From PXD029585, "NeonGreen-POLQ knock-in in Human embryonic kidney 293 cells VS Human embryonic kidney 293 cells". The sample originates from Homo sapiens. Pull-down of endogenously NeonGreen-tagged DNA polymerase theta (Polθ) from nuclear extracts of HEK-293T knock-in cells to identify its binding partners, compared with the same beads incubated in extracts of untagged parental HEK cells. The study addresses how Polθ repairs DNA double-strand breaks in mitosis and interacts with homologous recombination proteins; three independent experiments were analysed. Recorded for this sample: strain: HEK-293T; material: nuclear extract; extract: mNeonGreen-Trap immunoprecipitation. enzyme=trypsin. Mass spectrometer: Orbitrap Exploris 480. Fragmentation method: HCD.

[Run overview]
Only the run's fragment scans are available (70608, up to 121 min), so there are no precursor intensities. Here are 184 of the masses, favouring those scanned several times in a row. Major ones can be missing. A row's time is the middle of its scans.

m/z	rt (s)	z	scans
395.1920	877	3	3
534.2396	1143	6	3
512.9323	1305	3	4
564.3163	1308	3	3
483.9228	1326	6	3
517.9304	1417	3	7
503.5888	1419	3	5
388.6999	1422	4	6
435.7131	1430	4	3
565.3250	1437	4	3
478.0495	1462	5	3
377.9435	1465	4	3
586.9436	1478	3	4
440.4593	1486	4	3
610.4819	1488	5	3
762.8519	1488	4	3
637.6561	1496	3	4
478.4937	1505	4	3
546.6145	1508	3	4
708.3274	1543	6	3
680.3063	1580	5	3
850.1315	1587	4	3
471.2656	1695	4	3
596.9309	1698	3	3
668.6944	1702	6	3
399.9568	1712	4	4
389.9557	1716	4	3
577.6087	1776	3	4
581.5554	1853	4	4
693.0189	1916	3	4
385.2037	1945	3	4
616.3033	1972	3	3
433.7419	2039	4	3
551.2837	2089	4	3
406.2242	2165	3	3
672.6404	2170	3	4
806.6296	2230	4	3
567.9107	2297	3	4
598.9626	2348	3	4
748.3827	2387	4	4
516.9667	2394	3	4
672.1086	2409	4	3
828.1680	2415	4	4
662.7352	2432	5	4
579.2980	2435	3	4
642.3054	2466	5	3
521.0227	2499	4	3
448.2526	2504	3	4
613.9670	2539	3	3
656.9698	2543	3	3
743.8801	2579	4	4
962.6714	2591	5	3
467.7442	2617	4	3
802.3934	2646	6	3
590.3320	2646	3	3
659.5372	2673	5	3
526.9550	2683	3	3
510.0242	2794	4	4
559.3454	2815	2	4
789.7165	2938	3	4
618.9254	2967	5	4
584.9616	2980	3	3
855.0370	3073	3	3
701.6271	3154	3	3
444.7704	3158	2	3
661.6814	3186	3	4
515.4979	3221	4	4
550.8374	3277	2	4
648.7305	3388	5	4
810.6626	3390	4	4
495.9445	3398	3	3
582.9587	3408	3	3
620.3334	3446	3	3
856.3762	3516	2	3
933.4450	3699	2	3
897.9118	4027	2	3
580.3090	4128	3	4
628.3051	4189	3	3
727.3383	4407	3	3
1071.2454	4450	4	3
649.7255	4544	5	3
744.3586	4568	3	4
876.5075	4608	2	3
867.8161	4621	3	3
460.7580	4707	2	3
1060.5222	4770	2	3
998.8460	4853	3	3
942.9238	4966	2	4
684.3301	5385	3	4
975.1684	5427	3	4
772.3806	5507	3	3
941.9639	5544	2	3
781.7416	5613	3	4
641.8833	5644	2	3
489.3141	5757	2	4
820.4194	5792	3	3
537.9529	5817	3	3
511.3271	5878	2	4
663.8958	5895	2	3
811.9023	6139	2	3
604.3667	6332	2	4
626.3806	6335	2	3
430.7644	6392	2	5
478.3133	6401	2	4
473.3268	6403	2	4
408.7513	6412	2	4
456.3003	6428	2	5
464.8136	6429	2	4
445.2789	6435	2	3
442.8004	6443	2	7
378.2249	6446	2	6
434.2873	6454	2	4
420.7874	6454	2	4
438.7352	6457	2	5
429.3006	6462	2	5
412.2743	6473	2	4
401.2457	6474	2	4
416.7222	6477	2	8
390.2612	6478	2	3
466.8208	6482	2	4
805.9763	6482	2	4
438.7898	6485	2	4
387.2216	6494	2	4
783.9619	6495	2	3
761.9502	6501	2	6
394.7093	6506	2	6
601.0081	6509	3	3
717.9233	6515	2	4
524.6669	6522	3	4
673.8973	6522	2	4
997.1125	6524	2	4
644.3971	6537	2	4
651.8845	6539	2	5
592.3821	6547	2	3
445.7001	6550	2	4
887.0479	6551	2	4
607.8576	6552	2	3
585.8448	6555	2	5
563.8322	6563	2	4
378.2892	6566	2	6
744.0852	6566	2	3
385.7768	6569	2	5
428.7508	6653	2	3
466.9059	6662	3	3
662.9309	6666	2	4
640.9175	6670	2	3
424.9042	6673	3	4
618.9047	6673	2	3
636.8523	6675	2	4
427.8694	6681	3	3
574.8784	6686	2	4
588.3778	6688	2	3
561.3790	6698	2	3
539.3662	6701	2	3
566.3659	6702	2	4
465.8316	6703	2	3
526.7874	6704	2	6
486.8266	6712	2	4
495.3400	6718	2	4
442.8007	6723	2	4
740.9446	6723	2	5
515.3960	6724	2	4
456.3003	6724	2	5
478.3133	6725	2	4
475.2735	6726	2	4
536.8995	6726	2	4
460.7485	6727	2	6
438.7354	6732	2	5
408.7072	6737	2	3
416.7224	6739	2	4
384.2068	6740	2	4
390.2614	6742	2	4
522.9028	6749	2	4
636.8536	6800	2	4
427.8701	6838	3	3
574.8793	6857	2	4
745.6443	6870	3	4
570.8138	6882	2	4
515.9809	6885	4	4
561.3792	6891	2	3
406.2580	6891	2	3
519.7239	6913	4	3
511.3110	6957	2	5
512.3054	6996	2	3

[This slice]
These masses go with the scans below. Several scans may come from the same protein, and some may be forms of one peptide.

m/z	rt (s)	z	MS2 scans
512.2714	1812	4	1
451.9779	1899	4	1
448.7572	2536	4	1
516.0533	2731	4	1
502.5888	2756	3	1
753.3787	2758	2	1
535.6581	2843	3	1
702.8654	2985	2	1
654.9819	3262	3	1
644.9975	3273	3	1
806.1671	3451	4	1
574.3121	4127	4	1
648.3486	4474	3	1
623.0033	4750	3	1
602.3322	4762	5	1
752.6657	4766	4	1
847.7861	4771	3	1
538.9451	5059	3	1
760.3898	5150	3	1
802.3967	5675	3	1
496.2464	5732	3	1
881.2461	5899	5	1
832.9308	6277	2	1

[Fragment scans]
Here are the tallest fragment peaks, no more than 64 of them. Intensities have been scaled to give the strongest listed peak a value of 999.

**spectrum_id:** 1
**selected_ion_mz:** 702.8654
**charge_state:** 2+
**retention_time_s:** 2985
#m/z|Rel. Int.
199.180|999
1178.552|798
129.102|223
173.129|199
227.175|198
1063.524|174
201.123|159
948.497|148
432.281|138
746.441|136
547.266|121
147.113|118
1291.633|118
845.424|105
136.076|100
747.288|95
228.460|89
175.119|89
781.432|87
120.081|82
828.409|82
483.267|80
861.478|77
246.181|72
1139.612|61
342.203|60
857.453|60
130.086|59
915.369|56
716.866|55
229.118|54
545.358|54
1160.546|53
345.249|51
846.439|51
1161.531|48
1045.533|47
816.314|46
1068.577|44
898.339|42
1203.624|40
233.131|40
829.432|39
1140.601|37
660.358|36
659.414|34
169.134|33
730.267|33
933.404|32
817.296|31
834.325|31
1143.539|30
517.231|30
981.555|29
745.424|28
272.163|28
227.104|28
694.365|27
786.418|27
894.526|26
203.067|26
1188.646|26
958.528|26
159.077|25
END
Identified fragments: y1+ +K = 147.113; y2+ +V = 246.181; y3+ +V = 345.249; y4+ +S = 432.281; y6+ +NL = 659.414; y7+ +S = 746.441; y9+ +SD = 948.497; y10+ +D = 1063.524; y11+ +D = 1178.552; y12+ +I = 1291.633; b2+ +II = 227.175; b3+ +D = 342.203; y1-H2O+ = 129.102; y1-NH3+ = 130.086; y11-H2O+ = 1160.546; y11-NH3+ = 1161.531; a2+ = 199.180; internal LS-CO = 173.129; internal LS = 201.123; internal DS = 203.067; internal ID = 229.118
Putative peptide: IIDDSDSNLSVVK (low) or ILDDSDSNLSVVK (low)
Source protein: E3 SUMO-protein ligase RanBP2 (RANBP2, P49792) (or a close relative)

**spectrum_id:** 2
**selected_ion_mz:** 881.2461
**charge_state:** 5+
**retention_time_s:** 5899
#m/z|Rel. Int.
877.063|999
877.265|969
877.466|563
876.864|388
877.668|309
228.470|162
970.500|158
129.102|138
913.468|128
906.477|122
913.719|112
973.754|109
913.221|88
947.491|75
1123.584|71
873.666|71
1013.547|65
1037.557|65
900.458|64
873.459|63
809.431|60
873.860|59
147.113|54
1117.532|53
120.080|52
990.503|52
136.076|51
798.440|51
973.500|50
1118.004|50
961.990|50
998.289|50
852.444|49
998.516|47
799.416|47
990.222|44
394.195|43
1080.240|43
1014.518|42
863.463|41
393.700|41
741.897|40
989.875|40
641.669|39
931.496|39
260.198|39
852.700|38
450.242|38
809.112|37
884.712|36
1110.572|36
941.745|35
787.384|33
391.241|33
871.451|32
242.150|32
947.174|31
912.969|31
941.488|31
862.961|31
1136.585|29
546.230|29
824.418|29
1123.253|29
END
Identified fragments: y12++ = 741.897; y13++ +L = 798.440; y14++ +E = 862.961; y15++ +S = 906.477; y16++ +Q = 970.500; b19++ = 1117.532; y16-NH3++ = 961.990; F immonium = 120.080; Y immonium = 136.076; y14++ M+1 = 863.463
Putative peptide: LKEQLLDCEGEDGWNKLFDLIQSELYVRPDDVHVNIR isolated at M+3 (very low) or LKEQLLDCEGEDGWN[Deamidated]KLFDLIQSELYVRPDDVHVNIR isolated at M+2 (very low)
Source protein: E3 SUMO-protein ligase RanBP2 (RANBP2, P49792) (or a close relative), if the peptide is right

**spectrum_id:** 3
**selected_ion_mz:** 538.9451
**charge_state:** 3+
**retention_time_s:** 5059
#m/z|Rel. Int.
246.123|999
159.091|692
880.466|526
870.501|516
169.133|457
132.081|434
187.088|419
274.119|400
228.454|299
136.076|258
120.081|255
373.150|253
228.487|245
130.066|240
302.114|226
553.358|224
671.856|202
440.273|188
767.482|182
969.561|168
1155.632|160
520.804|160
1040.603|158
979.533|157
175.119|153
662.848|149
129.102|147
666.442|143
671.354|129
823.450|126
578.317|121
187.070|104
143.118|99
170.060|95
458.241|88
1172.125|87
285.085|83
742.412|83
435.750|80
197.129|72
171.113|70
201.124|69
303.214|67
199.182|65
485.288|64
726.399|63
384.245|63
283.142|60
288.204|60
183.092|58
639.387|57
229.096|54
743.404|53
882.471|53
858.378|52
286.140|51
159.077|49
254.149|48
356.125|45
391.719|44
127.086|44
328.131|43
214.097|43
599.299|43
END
Identified fragments: y2+ +RK = 303.214; y3+ +H = 440.273; y4+ +I = 553.358; y5+ +L = 666.442; y6+ +T = 767.482; y6++ = 384.245; y7+ +C = 870.501; y7++ = 435.750; y8+ +V = 969.561; y8++ = 485.288; y9+ +A = 1040.603; y9++ = 520.804; y10+ +D = 1155.632; y10++ = 578.317; y11++ +W = 671.354; b2+ +SW = 274.119; y1-H2O+ = 129.102; y11-NH3++ = 662.848; a2+ = 246.123; internal AV-CO = 143.118; internal DA-CO = 159.077; internal AV = 171.113; internal DA = 187.070; internal DAV = 286.140; internal WD = 302.114; internal WDA = 373.150; W immonium = 159.091; y11++ M+1 = 671.856
Putative peptide: SWWDAVCTLIHRK (very high)
Source protein: E3 SUMO-protein ligase RanBP2 (RANBP2, P49792) (or a close relative)

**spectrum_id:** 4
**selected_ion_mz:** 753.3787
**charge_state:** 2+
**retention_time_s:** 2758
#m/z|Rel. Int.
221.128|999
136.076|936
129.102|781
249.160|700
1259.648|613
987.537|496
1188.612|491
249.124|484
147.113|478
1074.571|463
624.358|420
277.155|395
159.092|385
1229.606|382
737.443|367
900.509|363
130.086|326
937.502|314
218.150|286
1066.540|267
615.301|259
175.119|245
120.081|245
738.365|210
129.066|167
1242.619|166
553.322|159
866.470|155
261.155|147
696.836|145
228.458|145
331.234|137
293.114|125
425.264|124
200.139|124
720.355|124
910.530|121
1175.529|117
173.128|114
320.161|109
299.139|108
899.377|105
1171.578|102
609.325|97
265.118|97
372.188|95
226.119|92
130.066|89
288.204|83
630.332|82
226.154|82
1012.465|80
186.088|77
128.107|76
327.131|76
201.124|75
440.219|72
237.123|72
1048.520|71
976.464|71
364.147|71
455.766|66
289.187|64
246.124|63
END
Identified fragments: y1+ +K = 147.113; y2+ +A = 218.150; y3+ +L = 331.234; y5+ +YD = 609.325; y6+ +E = 738.365; y7+ +K = 866.470; y8+ +A = 937.502; y9+ +E = 1066.540; y10+ +Y = 1229.606; y10++ = 615.301; y11++ +Y = 696.836; b2+ +LY = 277.155; b3+ +Y = 440.219; b9+ = 1175.529; y1-H2O+ = 129.102; y1-NH3+ = 130.086; y2-H2O+ = 200.139; y2-NH3+ = 201.124; y6-H2O+ = 720.355; y9-H2O+ = 1048.520; a2+ = 249.160; Y immonium = 136.076
Putative peptide: LYYEAKEYDLAK (very high)
Source protein: E3 SUMO-protein ligase RanBP2 (RANBP2, P49792) (or a close relative)

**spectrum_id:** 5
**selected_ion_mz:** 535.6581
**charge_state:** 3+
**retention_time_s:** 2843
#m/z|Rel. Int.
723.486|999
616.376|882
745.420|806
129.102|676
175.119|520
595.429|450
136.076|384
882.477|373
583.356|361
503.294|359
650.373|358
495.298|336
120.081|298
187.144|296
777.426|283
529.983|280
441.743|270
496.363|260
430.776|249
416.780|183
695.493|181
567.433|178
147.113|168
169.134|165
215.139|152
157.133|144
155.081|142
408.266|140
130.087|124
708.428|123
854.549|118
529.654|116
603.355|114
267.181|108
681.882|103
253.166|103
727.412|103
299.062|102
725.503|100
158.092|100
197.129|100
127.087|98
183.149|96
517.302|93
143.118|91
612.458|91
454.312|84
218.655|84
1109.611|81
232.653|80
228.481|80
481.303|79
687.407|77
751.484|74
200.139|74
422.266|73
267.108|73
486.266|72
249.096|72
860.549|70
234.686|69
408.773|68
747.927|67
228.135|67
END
Identified fragments: y1+ +R = 175.119; y4+ +NTL = 503.294; y5+ +I = 616.376; y6+ +E = 745.420; y7+ +H = 882.477; y7++ = 441.743; y9+ +VQ = 1109.611; b4+ = 496.363; b5+ +V = 595.429; b6+ +Q = 723.486; b7+ +H = 860.549; b7++ = 430.776; b8++ +E = 495.298; y1-NH3+ = 158.092; y4-NH3+ = 486.266; y6-H2O+ = 727.412; b2-NH3+ = 253.166; b2-NH3++ = 127.087; b7-NH3++ = 422.266; b11-H2O++ = 650.373; a5+ = 567.433; a6+ = 695.493; precursor-H2O+++ = 529.654; precursor-NH3+++ = 529.983; internal TL-CO = 187.144; internal TL-H2O = 197.129; internal VQ-CO = 200.139; internal TL = 215.139; internal VQ = 228.135; internal HE-H2O = 249.096; internal HE = 267.108
Putative peptide: LRLLVQHEINTLR (very high)
Source protein: E3 SUMO-protein ligase RanBP2 (RANBP2, P49792) (or a close relative)

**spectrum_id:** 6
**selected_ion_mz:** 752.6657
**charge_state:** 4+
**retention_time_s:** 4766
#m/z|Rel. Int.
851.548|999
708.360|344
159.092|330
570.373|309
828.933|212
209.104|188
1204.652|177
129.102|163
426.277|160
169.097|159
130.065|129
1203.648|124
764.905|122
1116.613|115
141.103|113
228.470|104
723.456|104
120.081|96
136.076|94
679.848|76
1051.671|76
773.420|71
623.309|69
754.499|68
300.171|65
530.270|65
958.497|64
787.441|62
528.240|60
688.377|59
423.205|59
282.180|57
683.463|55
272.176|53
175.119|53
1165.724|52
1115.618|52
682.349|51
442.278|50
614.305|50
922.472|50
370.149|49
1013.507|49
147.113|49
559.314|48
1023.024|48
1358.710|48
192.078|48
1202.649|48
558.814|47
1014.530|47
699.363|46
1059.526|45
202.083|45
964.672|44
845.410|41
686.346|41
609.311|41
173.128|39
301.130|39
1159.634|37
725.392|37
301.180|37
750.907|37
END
Identified fragments: y1+ +K = 147.113; y5+ = 570.373; y6+ +L = 683.463; y7+ +A = 754.499; y8+ +P = 851.548; y8++ = 426.277; y10+ +SL = 1051.671; y11+ +N = 1165.724; b2+ +AH = 209.104; b8+ = 845.410; b8++ = 423.205; b9+ +L = 958.497; b10+ +T = 1059.526; b10++ = 530.270; b11++ +W = 623.309; b12+ +L = 1358.710; b12++ = 679.848; b13++ +G = 708.360; b14++ +L = 764.905; b15++ +Q = 828.933; y1-H2O+ = 129.102; b11-H2O++ = 614.305; b13-H2O++ = 699.363; b18-H2O++ = 1013.507; internal PA-CO = 141.103; internal PA = 169.097; internal NS = 202.083; internal WL-CO = 272.176; internal LPA = 282.180; internal WL = 300.171; internal WN = 301.130; W immonium = 159.092
Putative peptide: AHNGSLQHLTWLGLQWNSLPALPGIRK (very high)
Source protein: E3 SUMO-protein ligase RanBP2 (RANBP2, P49792) (or a close relative)

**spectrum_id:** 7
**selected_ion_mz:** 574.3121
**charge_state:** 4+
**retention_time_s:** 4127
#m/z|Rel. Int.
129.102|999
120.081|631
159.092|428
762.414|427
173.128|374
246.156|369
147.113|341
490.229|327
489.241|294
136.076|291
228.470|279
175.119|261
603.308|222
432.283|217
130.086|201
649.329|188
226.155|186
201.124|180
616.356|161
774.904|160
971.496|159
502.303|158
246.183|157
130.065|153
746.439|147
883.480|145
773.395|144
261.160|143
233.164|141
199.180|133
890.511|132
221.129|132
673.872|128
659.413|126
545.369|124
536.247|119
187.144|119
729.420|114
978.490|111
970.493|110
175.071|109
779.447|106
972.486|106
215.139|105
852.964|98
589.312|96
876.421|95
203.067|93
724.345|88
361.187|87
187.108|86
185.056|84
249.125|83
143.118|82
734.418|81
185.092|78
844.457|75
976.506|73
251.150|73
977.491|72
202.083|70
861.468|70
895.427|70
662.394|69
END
Identified fragments: y1+ +K = 147.113; y2+ +V = 246.183; y3++ +V = 173.128; y4+ +S = 432.283; y5+ +L = 545.369; y6+ +N = 659.413; y7+ +S = 746.439; y8+ +D = 861.468; b4+ = 536.247; b5+ +L = 649.329; b6+ +I = 762.414; b7+ +K = 890.511; b8++ +I = 502.303; b10++ +ID = 616.356; b11++ +D = 673.872; b13++ +SD = 774.904; y1-H2O+ = 129.102; y1-NH3+ = 130.086; y7-NH3+ = 729.420; a6+ = 734.418; Y immonium = 136.076
Putative peptide: TRDYLIKIIDDSDSNLSVVK (very high)
Source protein: E3 SUMO-protein ligase RanBP2 (RANBP2, P49792) (or a close relative)

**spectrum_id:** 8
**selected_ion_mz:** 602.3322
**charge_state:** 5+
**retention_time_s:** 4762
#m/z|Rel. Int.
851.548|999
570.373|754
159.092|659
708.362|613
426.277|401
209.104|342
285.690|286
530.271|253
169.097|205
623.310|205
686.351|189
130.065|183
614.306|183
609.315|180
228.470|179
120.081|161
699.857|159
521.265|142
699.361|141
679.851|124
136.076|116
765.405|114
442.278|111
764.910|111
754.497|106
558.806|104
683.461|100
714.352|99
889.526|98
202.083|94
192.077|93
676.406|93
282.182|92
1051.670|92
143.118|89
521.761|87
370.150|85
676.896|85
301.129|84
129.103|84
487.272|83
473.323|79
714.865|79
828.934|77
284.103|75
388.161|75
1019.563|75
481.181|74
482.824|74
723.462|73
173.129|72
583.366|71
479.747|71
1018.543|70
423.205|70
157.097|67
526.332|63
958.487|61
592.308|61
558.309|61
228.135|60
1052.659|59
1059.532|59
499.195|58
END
Same neutral mass as scan 6, in a different charge state and at about the same time. The peaks in common include that scan's b14++, b15++, y5+, y6+, y7+, y8+, y8++ and y10+.
Identified fragments: y4+ = 473.323; y5+ +P = 570.373; y5++ = 285.690; y6+ +L = 683.461; y7+ +A = 754.497; y8+ +P = 851.548; y8++ = 426.277; y9++ +L = 482.824; y10+ +S = 1051.670; y10++ = 526.332; y11++ +N = 583.366; y12++ +W = 676.406; b2+ +AH = 209.104; b8++ = 423.205; b9+ +L = 958.487; b9++ = 479.747; b10+ +T = 1059.532; b10++ = 530.271; b11++ +W = 623.310; b12++ +L = 679.851; b13++ +G = 708.362; b14++ +L = 764.910; b15++ +Q = 828.934; y1-H2O+ = 129.103; b10-H2O++ = 521.265; b10-NH3++ = 521.761; b11-H2O++ = 614.306; b13-H2O++ = 699.361; b13-NH3++ = 699.857; internal PA = 169.097; internal NS = 202.083; internal LPA = 282.182; internal WN = 301.129; internal WNS-H2O = 370.150; internal WNS = 388.161; W immonium = 159.092; b14++ M+1 = 765.405
Putative peptide: AHNGSLQHLTWLGLQWNSLPALPGIRK (very high)
Source protein: E3 SUMO-protein ligase RanBP2 (RANBP2, P49792) (or a close relative)

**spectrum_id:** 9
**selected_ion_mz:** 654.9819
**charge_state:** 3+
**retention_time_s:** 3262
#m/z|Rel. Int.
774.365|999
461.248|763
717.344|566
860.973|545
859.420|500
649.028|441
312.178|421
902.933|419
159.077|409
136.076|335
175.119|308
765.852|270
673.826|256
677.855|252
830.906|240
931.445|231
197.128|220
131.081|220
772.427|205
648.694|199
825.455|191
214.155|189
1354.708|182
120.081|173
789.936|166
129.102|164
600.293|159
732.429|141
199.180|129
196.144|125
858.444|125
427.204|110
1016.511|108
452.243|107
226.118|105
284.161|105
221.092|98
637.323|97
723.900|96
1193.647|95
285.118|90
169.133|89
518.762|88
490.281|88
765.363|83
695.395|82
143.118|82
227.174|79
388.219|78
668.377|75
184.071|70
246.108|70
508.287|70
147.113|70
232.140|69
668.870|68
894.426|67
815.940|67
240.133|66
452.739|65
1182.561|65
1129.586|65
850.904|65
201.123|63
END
Identified fragments: y1+ +R = 175.119; y2+ +G = 232.140; y4+ +YI = 508.287; y5+ +E = 637.323; y7++ +QR = 461.248; y8++ +D = 518.762; y9++ +Y = 600.293; y10++ +F = 673.826; y11++ +S = 717.344; y12++ +N = 774.365; y13++ +L = 830.906; y14++ +G = 859.420; y15++ +S = 902.933; y16++ +G = 931.445; b2+ +TG = 159.077; b3+ +S = 246.108; y7-H2O++ = 452.243; y7-NH3++ = 452.739; y9-NH3+ = 1182.561; y12-H2O++ = 765.363; y12-NH3++ = 765.852; y14-NH3++ = 850.904; y15-NH3++ = 894.426; b4-H2O+ = 285.118; a2+ = 131.081; F immonium = 120.081; Y immonium = 136.076
Putative peptide: TGSGLNSFYDQREYIGR (very high)
Source protein: E3 SUMO-protein ligase RanBP2 (RANBP2, P49792)

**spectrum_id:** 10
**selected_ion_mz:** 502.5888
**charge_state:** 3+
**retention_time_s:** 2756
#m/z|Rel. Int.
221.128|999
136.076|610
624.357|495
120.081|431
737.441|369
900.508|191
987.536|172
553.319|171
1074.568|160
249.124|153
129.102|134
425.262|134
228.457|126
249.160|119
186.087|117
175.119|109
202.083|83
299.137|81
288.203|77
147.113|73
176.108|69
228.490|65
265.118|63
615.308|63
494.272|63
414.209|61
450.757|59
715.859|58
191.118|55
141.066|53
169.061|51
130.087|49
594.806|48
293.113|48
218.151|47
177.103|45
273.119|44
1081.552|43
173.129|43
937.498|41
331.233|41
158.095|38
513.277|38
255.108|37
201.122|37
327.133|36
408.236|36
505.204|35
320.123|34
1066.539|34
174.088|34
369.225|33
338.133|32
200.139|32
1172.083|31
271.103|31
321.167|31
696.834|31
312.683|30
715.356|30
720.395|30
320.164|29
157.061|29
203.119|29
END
Same neutral mass as scan 4, at another charge and at about the same time. Shared peaks include that scan's y1+, y2+, y3+, y8+, y9+, y10++ and y11++.
Identified fragments: y1+ +K = 147.113; y2+ +A = 218.151; y3+ +L = 331.233; y8+ = 937.498; y9+ +E = 1066.539; y10++ +Y = 615.308; y11++ +Y = 696.834; y1-H2O+ = 129.102; y1-NH3+ = 130.087; y2-H2O+ = 200.139; y2-NH3+ = 201.122; a2+ = 249.160; Y immonium = 136.076
Putative peptide: LYYEAKEYDLAK (very high)
Source protein: E3 SUMO-protein ligase RanBP2 (RANBP2, P49792) (or a close relative)

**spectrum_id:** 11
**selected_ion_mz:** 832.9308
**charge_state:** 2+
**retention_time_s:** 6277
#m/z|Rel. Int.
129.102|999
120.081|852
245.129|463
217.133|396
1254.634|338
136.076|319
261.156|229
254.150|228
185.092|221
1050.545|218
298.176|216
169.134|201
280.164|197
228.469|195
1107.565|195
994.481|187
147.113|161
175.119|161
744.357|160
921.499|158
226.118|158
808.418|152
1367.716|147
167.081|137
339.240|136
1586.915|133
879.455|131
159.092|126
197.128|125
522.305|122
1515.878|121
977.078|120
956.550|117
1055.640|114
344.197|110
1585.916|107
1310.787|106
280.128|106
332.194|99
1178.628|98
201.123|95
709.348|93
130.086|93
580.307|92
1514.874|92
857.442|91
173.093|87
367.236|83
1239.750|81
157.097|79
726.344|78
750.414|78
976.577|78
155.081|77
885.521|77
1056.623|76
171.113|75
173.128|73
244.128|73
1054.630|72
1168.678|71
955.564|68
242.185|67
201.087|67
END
Identified fragments: y1+ +K = 147.113; y2+ +N = 261.156; y3+ +A = 332.194; y5+ +TF = 580.307; y6+ +E = 709.348; y7+ +V = 808.418; y8+ +I = 921.499; y9+ +E = 1050.545; y10+ +K = 1178.628; b6+ = 744.357; b7+ +I = 857.442; y1-H2O+ = 129.102; y1-NH3+ = 130.086; y2-NH3+ = 244.128; b6-H2O+ = 726.344; F immonium = 120.081
Putative peptide: [Gln->pyro-Glu]-QDFLKEIVETFANK (very high)
Source protein: E3 SUMO-protein ligase RanBP2 (RANBP2, P49792)

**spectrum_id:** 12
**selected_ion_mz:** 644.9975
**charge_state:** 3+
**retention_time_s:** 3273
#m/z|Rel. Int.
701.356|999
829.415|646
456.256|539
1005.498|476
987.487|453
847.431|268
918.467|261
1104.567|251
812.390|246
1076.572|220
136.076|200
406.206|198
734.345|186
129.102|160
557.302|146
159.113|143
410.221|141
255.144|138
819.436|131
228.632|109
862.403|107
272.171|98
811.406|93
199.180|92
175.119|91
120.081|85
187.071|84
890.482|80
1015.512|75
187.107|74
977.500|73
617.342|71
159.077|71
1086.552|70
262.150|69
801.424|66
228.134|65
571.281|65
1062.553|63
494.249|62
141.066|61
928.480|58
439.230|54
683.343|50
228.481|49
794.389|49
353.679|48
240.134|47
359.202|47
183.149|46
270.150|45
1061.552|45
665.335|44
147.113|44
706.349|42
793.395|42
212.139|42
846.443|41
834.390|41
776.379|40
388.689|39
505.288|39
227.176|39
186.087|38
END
Identified fragments: y1+ +R = 175.119; y2+ +P = 272.171; y3+ +S = 359.202; y4+ +P = 456.256; y4++ = 228.632; y5+ +T = 557.302; y7+ +GS = 701.356; y8+ +Q = 829.415; y9+ +V = 928.480; y10+ +S = 1015.512; y11+ +A = 1086.552; b2+ +AD = 187.071; b5+ +VER = 571.281; b6+ +Y = 734.345; b7+ +I = 847.431; b8+ +A = 918.467; b9+ +S = 1005.498; b10+ +V = 1104.567; y2-NH3+ = 255.144; y4-NH3+ = 439.230; y5-H2O++ = 270.150; y7-H2O+ = 683.343; y8-H2O+ = 811.406; y8-NH3+ = 812.390; y8-H2O++ = 406.206; b9-H2O+ = 987.487; b9-H2O++ = 494.249; a2+ = 159.077; a6+ = 706.349; a7+ = 819.436; a9+ = 977.500; a10+ = 1076.572; internal SV-CO = 159.113; internal QG = 186.087; internal SV = 187.107; internal VQ = 228.134; Y immonium = 136.076
Putative peptide: ADVERYIASVQGSTPSPR (very high)
Source protein: E3 SUMO-protein ligase RanBP2 (RANBP2, P49792)

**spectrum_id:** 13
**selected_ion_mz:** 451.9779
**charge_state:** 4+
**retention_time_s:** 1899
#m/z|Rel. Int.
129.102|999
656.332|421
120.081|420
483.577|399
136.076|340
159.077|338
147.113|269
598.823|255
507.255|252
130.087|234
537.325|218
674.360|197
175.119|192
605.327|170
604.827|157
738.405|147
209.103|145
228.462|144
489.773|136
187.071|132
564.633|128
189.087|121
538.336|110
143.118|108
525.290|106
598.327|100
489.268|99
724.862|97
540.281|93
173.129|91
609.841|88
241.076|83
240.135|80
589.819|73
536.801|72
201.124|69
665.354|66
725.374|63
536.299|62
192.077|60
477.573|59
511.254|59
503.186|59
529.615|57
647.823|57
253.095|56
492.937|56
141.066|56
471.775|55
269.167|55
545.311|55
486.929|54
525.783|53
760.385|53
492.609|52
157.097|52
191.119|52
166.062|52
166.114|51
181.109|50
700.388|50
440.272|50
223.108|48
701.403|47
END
Identified fragments: y1+ +R = 175.119; y8++ = 471.775; y9++ +E = 536.299; y10++ +H = 604.827; y11++ +C = 656.332; y12++ +H = 724.862; y12+++ = 483.577; y13++ +A = 760.385; y13+++ = 507.255; y14+++ +V = 540.281; b2+ +DA = 187.071; y11-NH3++ = 647.823; a2+ = 159.077; y9++ M+1 = 536.801; y10++ M+1 = 605.327
Putative peptide: DAVAHCHEAERNIALR (very high)
Source protein: E3 SUMO-protein ligase RanBP2 (RANBP2, P49792) (or a close relative)
Likely interfering peptide: SYHDLSQASLYPHRK/4 at m/z 451.23, with y1+ = 147.113; y3+ = 440.272; b4+ = 503.186; y4+ = 537.325; y5+ = 700.388

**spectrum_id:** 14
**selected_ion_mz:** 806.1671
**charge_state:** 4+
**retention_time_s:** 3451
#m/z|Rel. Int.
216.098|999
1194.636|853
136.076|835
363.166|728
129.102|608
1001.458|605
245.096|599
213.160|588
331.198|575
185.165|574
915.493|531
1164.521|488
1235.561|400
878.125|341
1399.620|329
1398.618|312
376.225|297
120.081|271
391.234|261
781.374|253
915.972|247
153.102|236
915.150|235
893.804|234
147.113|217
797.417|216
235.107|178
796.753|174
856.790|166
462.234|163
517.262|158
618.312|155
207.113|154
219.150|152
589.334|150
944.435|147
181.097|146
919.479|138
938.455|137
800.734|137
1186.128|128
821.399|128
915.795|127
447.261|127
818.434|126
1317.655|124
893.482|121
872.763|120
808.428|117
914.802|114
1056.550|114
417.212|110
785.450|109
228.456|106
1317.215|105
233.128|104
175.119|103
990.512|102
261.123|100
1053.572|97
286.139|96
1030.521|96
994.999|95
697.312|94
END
Identified fragments: y1+ +K = 147.113; y3+ +PF = 391.234; y5+ +PT = 589.334; y7+ +TQ = 818.434; y8+ +T = 919.479; y9+ +H = 1056.550; y22++ = 1194.636; y22+++ = 796.753; y24+++ +PM[Oxidation] = 878.125; b2+ +TN = 216.098; b3+ +F = 363.166; b4+ +V = 462.234; y1-H2O+ = 129.102; y22-NH3++ = 1186.128; F immonium = 120.081
Putative peptide: TNFVQPM[Oxidation]PGEGLR[Dimethyl]PSLPTQAHTTQPTPFK (very low)
Source protein: E3 SUMO-protein ligase RanBP2 (RANBP2, P49792), if the peptide is right

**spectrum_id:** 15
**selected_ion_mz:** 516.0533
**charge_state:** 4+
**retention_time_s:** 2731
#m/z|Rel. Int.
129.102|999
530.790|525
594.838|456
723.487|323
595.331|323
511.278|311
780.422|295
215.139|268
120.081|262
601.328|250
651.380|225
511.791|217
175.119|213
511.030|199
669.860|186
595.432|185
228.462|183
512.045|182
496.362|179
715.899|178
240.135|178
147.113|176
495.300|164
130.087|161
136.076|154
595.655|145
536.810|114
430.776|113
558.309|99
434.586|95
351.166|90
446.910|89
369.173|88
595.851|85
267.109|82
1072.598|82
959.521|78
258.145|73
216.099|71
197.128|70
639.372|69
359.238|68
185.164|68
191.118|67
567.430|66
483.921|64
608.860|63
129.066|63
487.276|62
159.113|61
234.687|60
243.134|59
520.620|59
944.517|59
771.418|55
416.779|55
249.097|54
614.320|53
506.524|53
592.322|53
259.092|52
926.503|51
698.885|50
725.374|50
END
Against scan 5, the neutral mass is about 456.23 Da heavier. Recurring here: that scan's b4+, b5+, b6+, b7++ and b8++. Moved by the same mass, divided by the ion's charge: that scan's y4+ to 959.521 (y8+ here), y5+ to 1072.598 (y9+ here), y7++ to 669.860 (y11++ here).
Identified fragments: y1+ +K = 147.113; y8+ = 959.521; y9+ +I = 1072.598; y9++ = 536.810; y10++ +E = 601.328; y11++ +H = 669.860; y11+++ = 446.910; b4+ = 496.362; b5+ +V = 595.432; b6+ +Q = 723.487; b7++ +H = 430.776; b8++ +E = 495.300; b10++ +IN = 608.860; y1-H2O+ = 129.102; y1-NH3+ = 130.087; y2-H2O+ = 258.145; y5-NH3+ = 614.320; y10-H2O++ = 592.322; y12-NH3++ = 725.374; a5+ = 567.430; precursor-NH3++++ = 511.791; precursor-NH3++++ M+1 = 512.045
Putative peptide: LRLLVQHEINTLRAQEK (very high)
Source protein: E3 SUMO-protein ligase RanBP2 (RANBP2, P49792) (or a close relative)

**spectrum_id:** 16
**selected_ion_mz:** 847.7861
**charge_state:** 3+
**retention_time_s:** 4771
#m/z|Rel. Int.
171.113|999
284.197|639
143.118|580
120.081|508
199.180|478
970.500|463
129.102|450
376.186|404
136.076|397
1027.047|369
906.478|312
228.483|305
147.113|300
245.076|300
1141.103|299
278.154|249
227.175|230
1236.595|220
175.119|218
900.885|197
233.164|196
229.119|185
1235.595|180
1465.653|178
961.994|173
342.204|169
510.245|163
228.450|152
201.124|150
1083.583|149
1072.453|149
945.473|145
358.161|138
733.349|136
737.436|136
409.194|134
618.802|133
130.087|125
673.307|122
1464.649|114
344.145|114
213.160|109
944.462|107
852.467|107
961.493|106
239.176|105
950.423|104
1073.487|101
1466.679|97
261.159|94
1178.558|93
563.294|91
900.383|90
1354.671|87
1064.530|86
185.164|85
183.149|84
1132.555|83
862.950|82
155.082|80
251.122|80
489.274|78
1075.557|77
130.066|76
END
Identified fragments: y1+ +R = 175.119; y6+ = 737.436; y7+ +D = 852.467; y9+ +PD = 1064.530; y14++ = 862.950; y15++ +S = 906.478; y16++ +Q = 970.500; y17++ +I = 1027.047; y18++ +L = 1083.583; y19++ +D = 1141.103; b2+ +LF = 261.159; b3+ +D = 376.186; b4+ +L = 489.274; y16-H2O++ = 961.493; y16-NH3++ = 961.994; a2+ = 233.164; internal DLI = 342.204; F immonium = 120.081; Y immonium = 136.076
Putative peptide: LFDLIQSELYVRPDDVHVNIR (very high)
Source protein: E3 SUMO-protein ligase RanBP2 (RANBP2, P49792) (or a close relative)
Likely interfering peptide: AVLIDEVCTMNDGPHSALYTMMK/3 at m/z 847.06, with y1+ = 147.113; b2+ = 171.113; y2+ = 278.154; b3+ = 284.197; y3+ = 409.194; y5+ = 673.307; y8+ = 944.462; y11+ = 1235.595; y13+ = 1464.649

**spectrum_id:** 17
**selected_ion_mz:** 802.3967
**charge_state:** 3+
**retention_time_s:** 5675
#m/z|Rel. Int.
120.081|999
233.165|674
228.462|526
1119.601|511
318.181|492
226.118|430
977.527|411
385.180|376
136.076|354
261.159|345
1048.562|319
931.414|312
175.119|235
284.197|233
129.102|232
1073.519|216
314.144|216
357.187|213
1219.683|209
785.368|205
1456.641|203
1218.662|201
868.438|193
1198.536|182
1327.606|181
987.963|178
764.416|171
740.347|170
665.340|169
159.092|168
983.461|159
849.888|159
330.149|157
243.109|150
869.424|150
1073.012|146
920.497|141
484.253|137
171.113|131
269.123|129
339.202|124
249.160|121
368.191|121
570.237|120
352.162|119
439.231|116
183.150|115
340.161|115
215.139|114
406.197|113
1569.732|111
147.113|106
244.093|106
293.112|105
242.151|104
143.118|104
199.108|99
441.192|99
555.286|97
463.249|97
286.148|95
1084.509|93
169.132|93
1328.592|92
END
Identified fragments: y1+ +R = 175.119; y3+ +CY = 441.192; y4+ +E = 570.237; y6+ +AV = 740.347; y7+ +K = 868.438; y8+ +D = 983.461; y9+ +T = 1084.509; y10+ +N = 1198.536; y11+ +E = 1327.606; y12+ +E = 1456.641; y13+ +L = 1569.732; y13++ = 785.368; y14++ +E = 849.888; y15++ +Y = 931.414; y16++ +L = 987.963; y18++ +GL = 1073.012; b2+ +FL = 261.159; b3+ +G = 318.181; a2+ = 233.165; internal LG-CO = 143.118; internal LG = 171.113; internal EN = 244.093; internal LGL = 284.197; internal YE = 293.112; internal LYE = 406.197; F immonium = 120.081; Y immonium = 136.076; y18++ M+1 = 1073.519
Putative peptide: FLGLLYELEENTDKAVECYR (very high)
Source protein: E3 SUMO-protein ligase RanBP2 (RANBP2, P49792)

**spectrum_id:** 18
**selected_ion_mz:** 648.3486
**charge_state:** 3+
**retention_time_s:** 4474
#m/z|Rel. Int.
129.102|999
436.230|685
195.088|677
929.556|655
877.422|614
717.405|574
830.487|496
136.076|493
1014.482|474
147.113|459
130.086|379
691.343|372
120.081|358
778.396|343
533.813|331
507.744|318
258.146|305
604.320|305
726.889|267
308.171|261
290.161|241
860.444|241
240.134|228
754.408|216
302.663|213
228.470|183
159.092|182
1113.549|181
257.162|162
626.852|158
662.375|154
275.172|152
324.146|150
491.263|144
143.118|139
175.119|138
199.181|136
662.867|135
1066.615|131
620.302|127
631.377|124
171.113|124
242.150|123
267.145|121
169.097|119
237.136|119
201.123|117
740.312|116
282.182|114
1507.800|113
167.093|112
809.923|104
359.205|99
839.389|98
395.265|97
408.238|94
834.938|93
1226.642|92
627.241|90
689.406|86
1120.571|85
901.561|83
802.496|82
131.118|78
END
Identified fragments: y1+ +K = 147.113; y2+ +Q = 275.172; y4+ +CL = 491.263; y5+ +E = 620.302; y6+ +A = 691.343; y7+ +W = 877.422; y8+ +H = 1014.482; y8++ = 507.744; y9+ +V = 1113.549; y10+ +L = 1226.642; y13+ +PAL = 1507.800; y13++ = 754.408; b2+ +HG = 195.088; b3+ +L = 308.171; b4+ +Q = 436.230; b5++ +P = 267.145; b6+ +A = 604.320; b6++ = 302.663; b7+ +L = 717.405; b7++ = 359.205; b8+ +L = 830.487; b9+ +V = 929.556; b10+ +H = 1066.615; b10++ = 533.813; b11++ +W = 626.852; b12++ +A = 662.375; b13++ +E = 726.889; b14++ +C = 778.396; b15++ +L = 834.938; y1-H2O+ = 129.102; y1-NH3+ = 130.086; y2-H2O+ = 257.162; y2-NH3+ = 258.146; y14-NH3++ = 809.923; b3-H2O+ = 290.161; a2+ = 167.093; a4+ = 408.238; a7+ = 689.406; a8+ = 802.496; a9+ = 901.561; internal GL-CO = 143.118; internal PA = 169.097; internal GL = 171.113; internal VH = 237.136; internal LQ = 242.150; internal PAL = 282.182; internal HW = 324.146; internal PALL = 395.265; W immonium = 159.092
Putative peptide: HGLQPALLVHWAECLQK (very high)
Source protein: E3 SUMO-protein ligase RanBP2 (RANBP2, P49792)

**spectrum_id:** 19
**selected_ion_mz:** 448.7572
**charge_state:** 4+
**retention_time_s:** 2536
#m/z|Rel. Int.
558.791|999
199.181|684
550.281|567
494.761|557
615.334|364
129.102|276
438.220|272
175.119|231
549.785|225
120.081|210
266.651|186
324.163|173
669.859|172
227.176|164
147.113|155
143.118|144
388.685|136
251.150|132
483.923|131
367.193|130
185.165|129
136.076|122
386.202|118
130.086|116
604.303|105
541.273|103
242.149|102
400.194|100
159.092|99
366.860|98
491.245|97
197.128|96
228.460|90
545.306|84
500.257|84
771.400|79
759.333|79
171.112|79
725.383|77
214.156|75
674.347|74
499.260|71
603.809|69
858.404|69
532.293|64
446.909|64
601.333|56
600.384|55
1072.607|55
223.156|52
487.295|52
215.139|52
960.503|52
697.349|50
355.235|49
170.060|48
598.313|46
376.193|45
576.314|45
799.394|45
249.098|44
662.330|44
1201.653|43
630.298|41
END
Relative to scan 15, the neutral mass is about 269.18 Da lighter. The peaks in common include that scan's y1+, y9+, y10++, y11++ and y11+++. Moved by the same mass: scan 15's b4+ to 227.176 (b2+ here).
Identified fragments: y1+ +K = 147.113; y9+ = 1072.607; y10+ +E = 1201.653; y10++ = 601.333; y11++ +H = 669.859; y11+++ = 446.909; b2+ +LL = 227.176; y1-H2O+ = 129.102; y1-NH3+ = 130.086; y3-H2O+ = 386.202; y12-NH3++ = 725.383; a2+ = 199.181
Putative peptide: LLVQHEINTLRAQEK (high)
Source protein: E3 SUMO-protein ligase RanBP2 (RANBP2, P49792) (or a close relative)

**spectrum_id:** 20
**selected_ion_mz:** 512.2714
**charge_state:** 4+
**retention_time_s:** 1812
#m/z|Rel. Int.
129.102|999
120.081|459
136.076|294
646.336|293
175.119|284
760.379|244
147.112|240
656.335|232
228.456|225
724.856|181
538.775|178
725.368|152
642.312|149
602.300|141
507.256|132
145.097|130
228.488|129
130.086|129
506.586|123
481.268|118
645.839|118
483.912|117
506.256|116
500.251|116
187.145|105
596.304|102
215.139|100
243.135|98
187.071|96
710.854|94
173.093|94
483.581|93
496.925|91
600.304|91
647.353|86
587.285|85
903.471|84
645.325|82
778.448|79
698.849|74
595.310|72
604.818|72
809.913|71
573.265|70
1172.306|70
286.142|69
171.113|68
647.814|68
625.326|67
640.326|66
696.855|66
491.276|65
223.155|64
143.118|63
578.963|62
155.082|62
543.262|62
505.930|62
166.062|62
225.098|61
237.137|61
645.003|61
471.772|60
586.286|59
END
Compared with scan 13, this peptide measures about 241.17 Da heavier. Shared peaks include scan 13's y1+, y8++, y10++, y11++, y12++, y12+++, y13++ and y13+++.
Identified fragments: y1+ +R = 175.119; y8++ = 471.772; y10++ +HE = 604.818; y11++ +C = 656.335; y12++ +H = 724.856; y12+++ = 483.581; y13++ +A = 760.379; y13+++ = 507.256; y14++ +V = 809.913; y16+++ +DA = 602.300; y17+++ +K = 645.003; y10-NH3++ = 596.304; y11-NH3++ = 647.814; internal DAV = 286.142; y12+++ M+1 = 483.912
Putative peptide: LKDAVAHCHEAERNIALR (very high)
Source protein: E3 SUMO-protein ligase RanBP2 (RANBP2, P49792) (or a close relative)

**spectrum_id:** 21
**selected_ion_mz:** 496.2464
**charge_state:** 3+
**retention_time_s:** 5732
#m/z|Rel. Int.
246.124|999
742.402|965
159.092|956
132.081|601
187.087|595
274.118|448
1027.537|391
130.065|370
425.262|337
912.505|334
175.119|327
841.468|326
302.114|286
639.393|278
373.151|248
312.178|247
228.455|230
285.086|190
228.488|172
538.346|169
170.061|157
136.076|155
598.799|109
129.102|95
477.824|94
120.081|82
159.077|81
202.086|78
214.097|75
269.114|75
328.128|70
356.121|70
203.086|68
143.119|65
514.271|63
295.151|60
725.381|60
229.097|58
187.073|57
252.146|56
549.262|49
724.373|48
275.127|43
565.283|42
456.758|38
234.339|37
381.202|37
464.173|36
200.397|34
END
Against scan 3, this peptide measures about 128.10 Da lighter. Shared peaks include scan 3's b2+. Shifted by that mass: scan 3's y2+ to 175.119 (y1+ here), y3+ to 312.178 (y2+ here), y4+ to 425.262 (y3+ here), y5+ to 538.346 (y4+ here), y6+ to 639.393 (y5+ here).
Identified fragments: y1+ +R = 175.119; y2+ +H = 312.178; y3+ +I = 425.262; y4+ +L = 538.346; y5+ +T = 639.393; y6+ +C = 742.402; y7+ +V = 841.468; y8+ +A = 912.505; y8++ = 456.758; y9+ +D = 1027.537; y9++ = 514.271; b2+ +SW = 274.118; y2-NH3+ = 295.151; y6-NH3+ = 725.381; y10-NH3++ = 598.799; a2+ = 246.124; internal DA-CO = 159.077; internal DA = 187.073; internal VC = 203.086; internal WD = 302.114; internal WDA = 373.151; W immonium = 159.092
Putative peptide: SWWDAVCTLIHR (very high)
Source protein: E3 SUMO-protein ligase RanBP2 (RANBP2, P49792) (or a close relative)

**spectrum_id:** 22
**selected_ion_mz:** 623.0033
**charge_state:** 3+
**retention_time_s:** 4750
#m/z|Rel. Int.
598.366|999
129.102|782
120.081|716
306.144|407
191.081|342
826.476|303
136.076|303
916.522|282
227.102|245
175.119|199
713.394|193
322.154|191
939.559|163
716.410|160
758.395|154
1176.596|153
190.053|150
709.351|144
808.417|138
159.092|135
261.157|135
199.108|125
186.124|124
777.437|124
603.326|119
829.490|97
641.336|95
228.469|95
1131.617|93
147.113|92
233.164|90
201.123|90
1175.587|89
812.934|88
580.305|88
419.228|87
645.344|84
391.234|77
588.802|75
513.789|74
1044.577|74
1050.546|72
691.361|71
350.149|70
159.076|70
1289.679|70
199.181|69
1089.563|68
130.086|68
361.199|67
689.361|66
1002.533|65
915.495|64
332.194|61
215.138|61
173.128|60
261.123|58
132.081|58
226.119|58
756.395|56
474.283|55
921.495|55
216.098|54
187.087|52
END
Against scan 11, the neutral mass is about 202.14 Da heavier. Recurring here: scan 11's y1+, y2+, y3+, y5+, y6+, y7+, y8+ and y9+.
Identified fragments: y1+ +K = 147.113; y2+ +N = 261.157; y3+ +A = 332.194; y5+ +TF = 580.305; y6+ +E = 709.351; y7+ +V = 808.417; y8+ +I = 921.495; y9+ +E = 1050.546; b2+ +GK = 186.124; b6+ = 689.361; y1-H2O+ = 129.102; y1-NH3+ = 130.086; F immonium = 120.081
Putative peptide: GKQDFLKEIVETFANK (very high)
Source protein: E3 SUMO-protein ligase RanBP2 (RANBP2, P49792)

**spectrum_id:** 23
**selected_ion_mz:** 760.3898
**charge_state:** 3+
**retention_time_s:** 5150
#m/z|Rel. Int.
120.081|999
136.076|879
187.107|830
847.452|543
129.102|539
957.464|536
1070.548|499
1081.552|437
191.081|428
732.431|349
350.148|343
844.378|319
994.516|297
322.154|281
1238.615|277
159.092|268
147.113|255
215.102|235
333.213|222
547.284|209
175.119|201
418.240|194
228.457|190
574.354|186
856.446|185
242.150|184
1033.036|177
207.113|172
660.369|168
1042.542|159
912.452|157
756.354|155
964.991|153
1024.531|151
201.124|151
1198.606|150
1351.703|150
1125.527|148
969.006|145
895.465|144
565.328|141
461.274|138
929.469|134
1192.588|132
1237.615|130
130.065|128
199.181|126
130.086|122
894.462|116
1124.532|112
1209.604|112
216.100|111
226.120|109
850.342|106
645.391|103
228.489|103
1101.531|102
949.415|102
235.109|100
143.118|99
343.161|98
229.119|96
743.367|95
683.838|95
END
Identified fragments: y1+ +K = 147.113; y3+ +SV = 333.213; y4+ +Q = 461.274; y5+ +L = 574.354; y6+ +A = 645.391; y7+ +S = 732.431; y8+ +D = 847.452; y9+ +F = 994.516; y10+ +S = 1081.552; y11+ +Q = 1209.604; y17++ = 969.006; y18++ +Q = 1033.036; b2+ +DV = 215.102; b3+ +Q = 343.161; b7+ = 844.378; b8+ +L = 957.464; b9+ +L = 1070.548; b10+ +Q = 1198.606; y1-H2O+ = 129.102; y1-NH3+ = 130.086; y11-NH3+ = 1192.588; y16-H2O++ = 895.465; a2+ = 187.107; a8+ = 929.469; internal SF-CO = 207.113; internal QS = 216.100; internal SF = 235.109; internal LQ = 242.150; F immonium = 120.081
Putative peptide: DVQESRELLQSFDSALQSVK (very high)
Source protein: E3 SUMO-protein ligase RanBP2 (RANBP2, P49792)
Likely interfering peptide: YWLYGDKILDDSFIEGVSR/3 at m/z 759.38, with y1+ = 175.119; b2+ = 350.148; y4+ = 418.240; y5+ = 547.284; y6+ = 660.369; y8+ = 894.462

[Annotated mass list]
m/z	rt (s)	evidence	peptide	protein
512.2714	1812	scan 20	LKDAVAHCHEAERNIALR	RANBP2 (or a close relative)
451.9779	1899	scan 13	DAVAHCHEAERNIALR	RANBP2 (or a close relative)
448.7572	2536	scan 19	LLVQHEINTLRAQEK	RANBP2 (or a close relative)
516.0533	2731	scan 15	LRLLVQHEINTLRAQEK	RANBP2 (or a close relative)
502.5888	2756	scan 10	LYYEAKEYDLAK	RANBP2 (or a close relative)
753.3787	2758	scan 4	LYYEAKEYDLAK	RANBP2 (or a close relative)
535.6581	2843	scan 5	LRLLVQHEINTLR	RANBP2 (or a close relative)
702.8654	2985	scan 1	IIDDSDSNLSVVK (I or L uncertain)	RANBP2 (or a close relative)
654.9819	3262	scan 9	TGSGLNSFYDQREYIGR	RANBP2
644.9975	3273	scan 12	ADVERYIASVQGSTPSPR	RANBP2
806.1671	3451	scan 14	TNFVQPM[Oxidation]PGEGLR[Dimethyl]PSLPTQAHTTQPTPFK (only a guess)	RANBP2, if the peptide is right
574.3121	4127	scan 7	TRDYLIKIIDDSDSNLSVVK	RANBP2 (or a close relative)
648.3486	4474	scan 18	HGLQPALLVHWAECLQK	RANBP2
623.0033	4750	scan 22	GKQDFLKEIVETFANK	RANBP2
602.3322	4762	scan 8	AHNGSLQHLTWLGLQWNSLPALPGIRK	RANBP2 (or a close relative)
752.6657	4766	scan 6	AHNGSLQHLTWLGLQWNSLPALPGIRK	RANBP2 (or a close relative)
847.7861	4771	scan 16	LFDLIQSELYVRPDDVHVNIR	RANBP2 (or a close relative)
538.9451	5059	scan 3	SWWDAVCTLIHRK	RANBP2 (or a close relative)
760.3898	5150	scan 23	DVQESRELLQSFDSALQSVK	RANBP2
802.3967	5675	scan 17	FLGLLYELEENTDKAVECYR	RANBP2
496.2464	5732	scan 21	SWWDAVCTLIHR	RANBP2 (or a close relative)
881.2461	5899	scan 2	LKEQLLDCEGEDGWNKLFDLIQSELYVRPDDVHVNIR isolated at M+3 (only a guess)	RANBP2 (or a close relative), if the peptide is right
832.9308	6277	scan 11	[Gln->pyro-Glu]-QDFLKEIVETFANK	RANBP2

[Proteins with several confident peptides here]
- Scans 1, 3, 4, 5, 6, 7, 8, 9, 10, 11, 12, 13, 15, 16, 17, 18, 19, 20, 21, 22 and 23: 19 peptides of E3 SUMO-protein ligase RanBP2 (RANBP2, P49792). These scans cover residues 6-23, 35-46, 65-84, 150-170, 181-198, 251-270, 364-379, 429-455, 530-542, 551-601 and 714-733 of its 3224 residues. 12 of the peptides could also come from a close relative. Scans 2 and 14 may belong here too.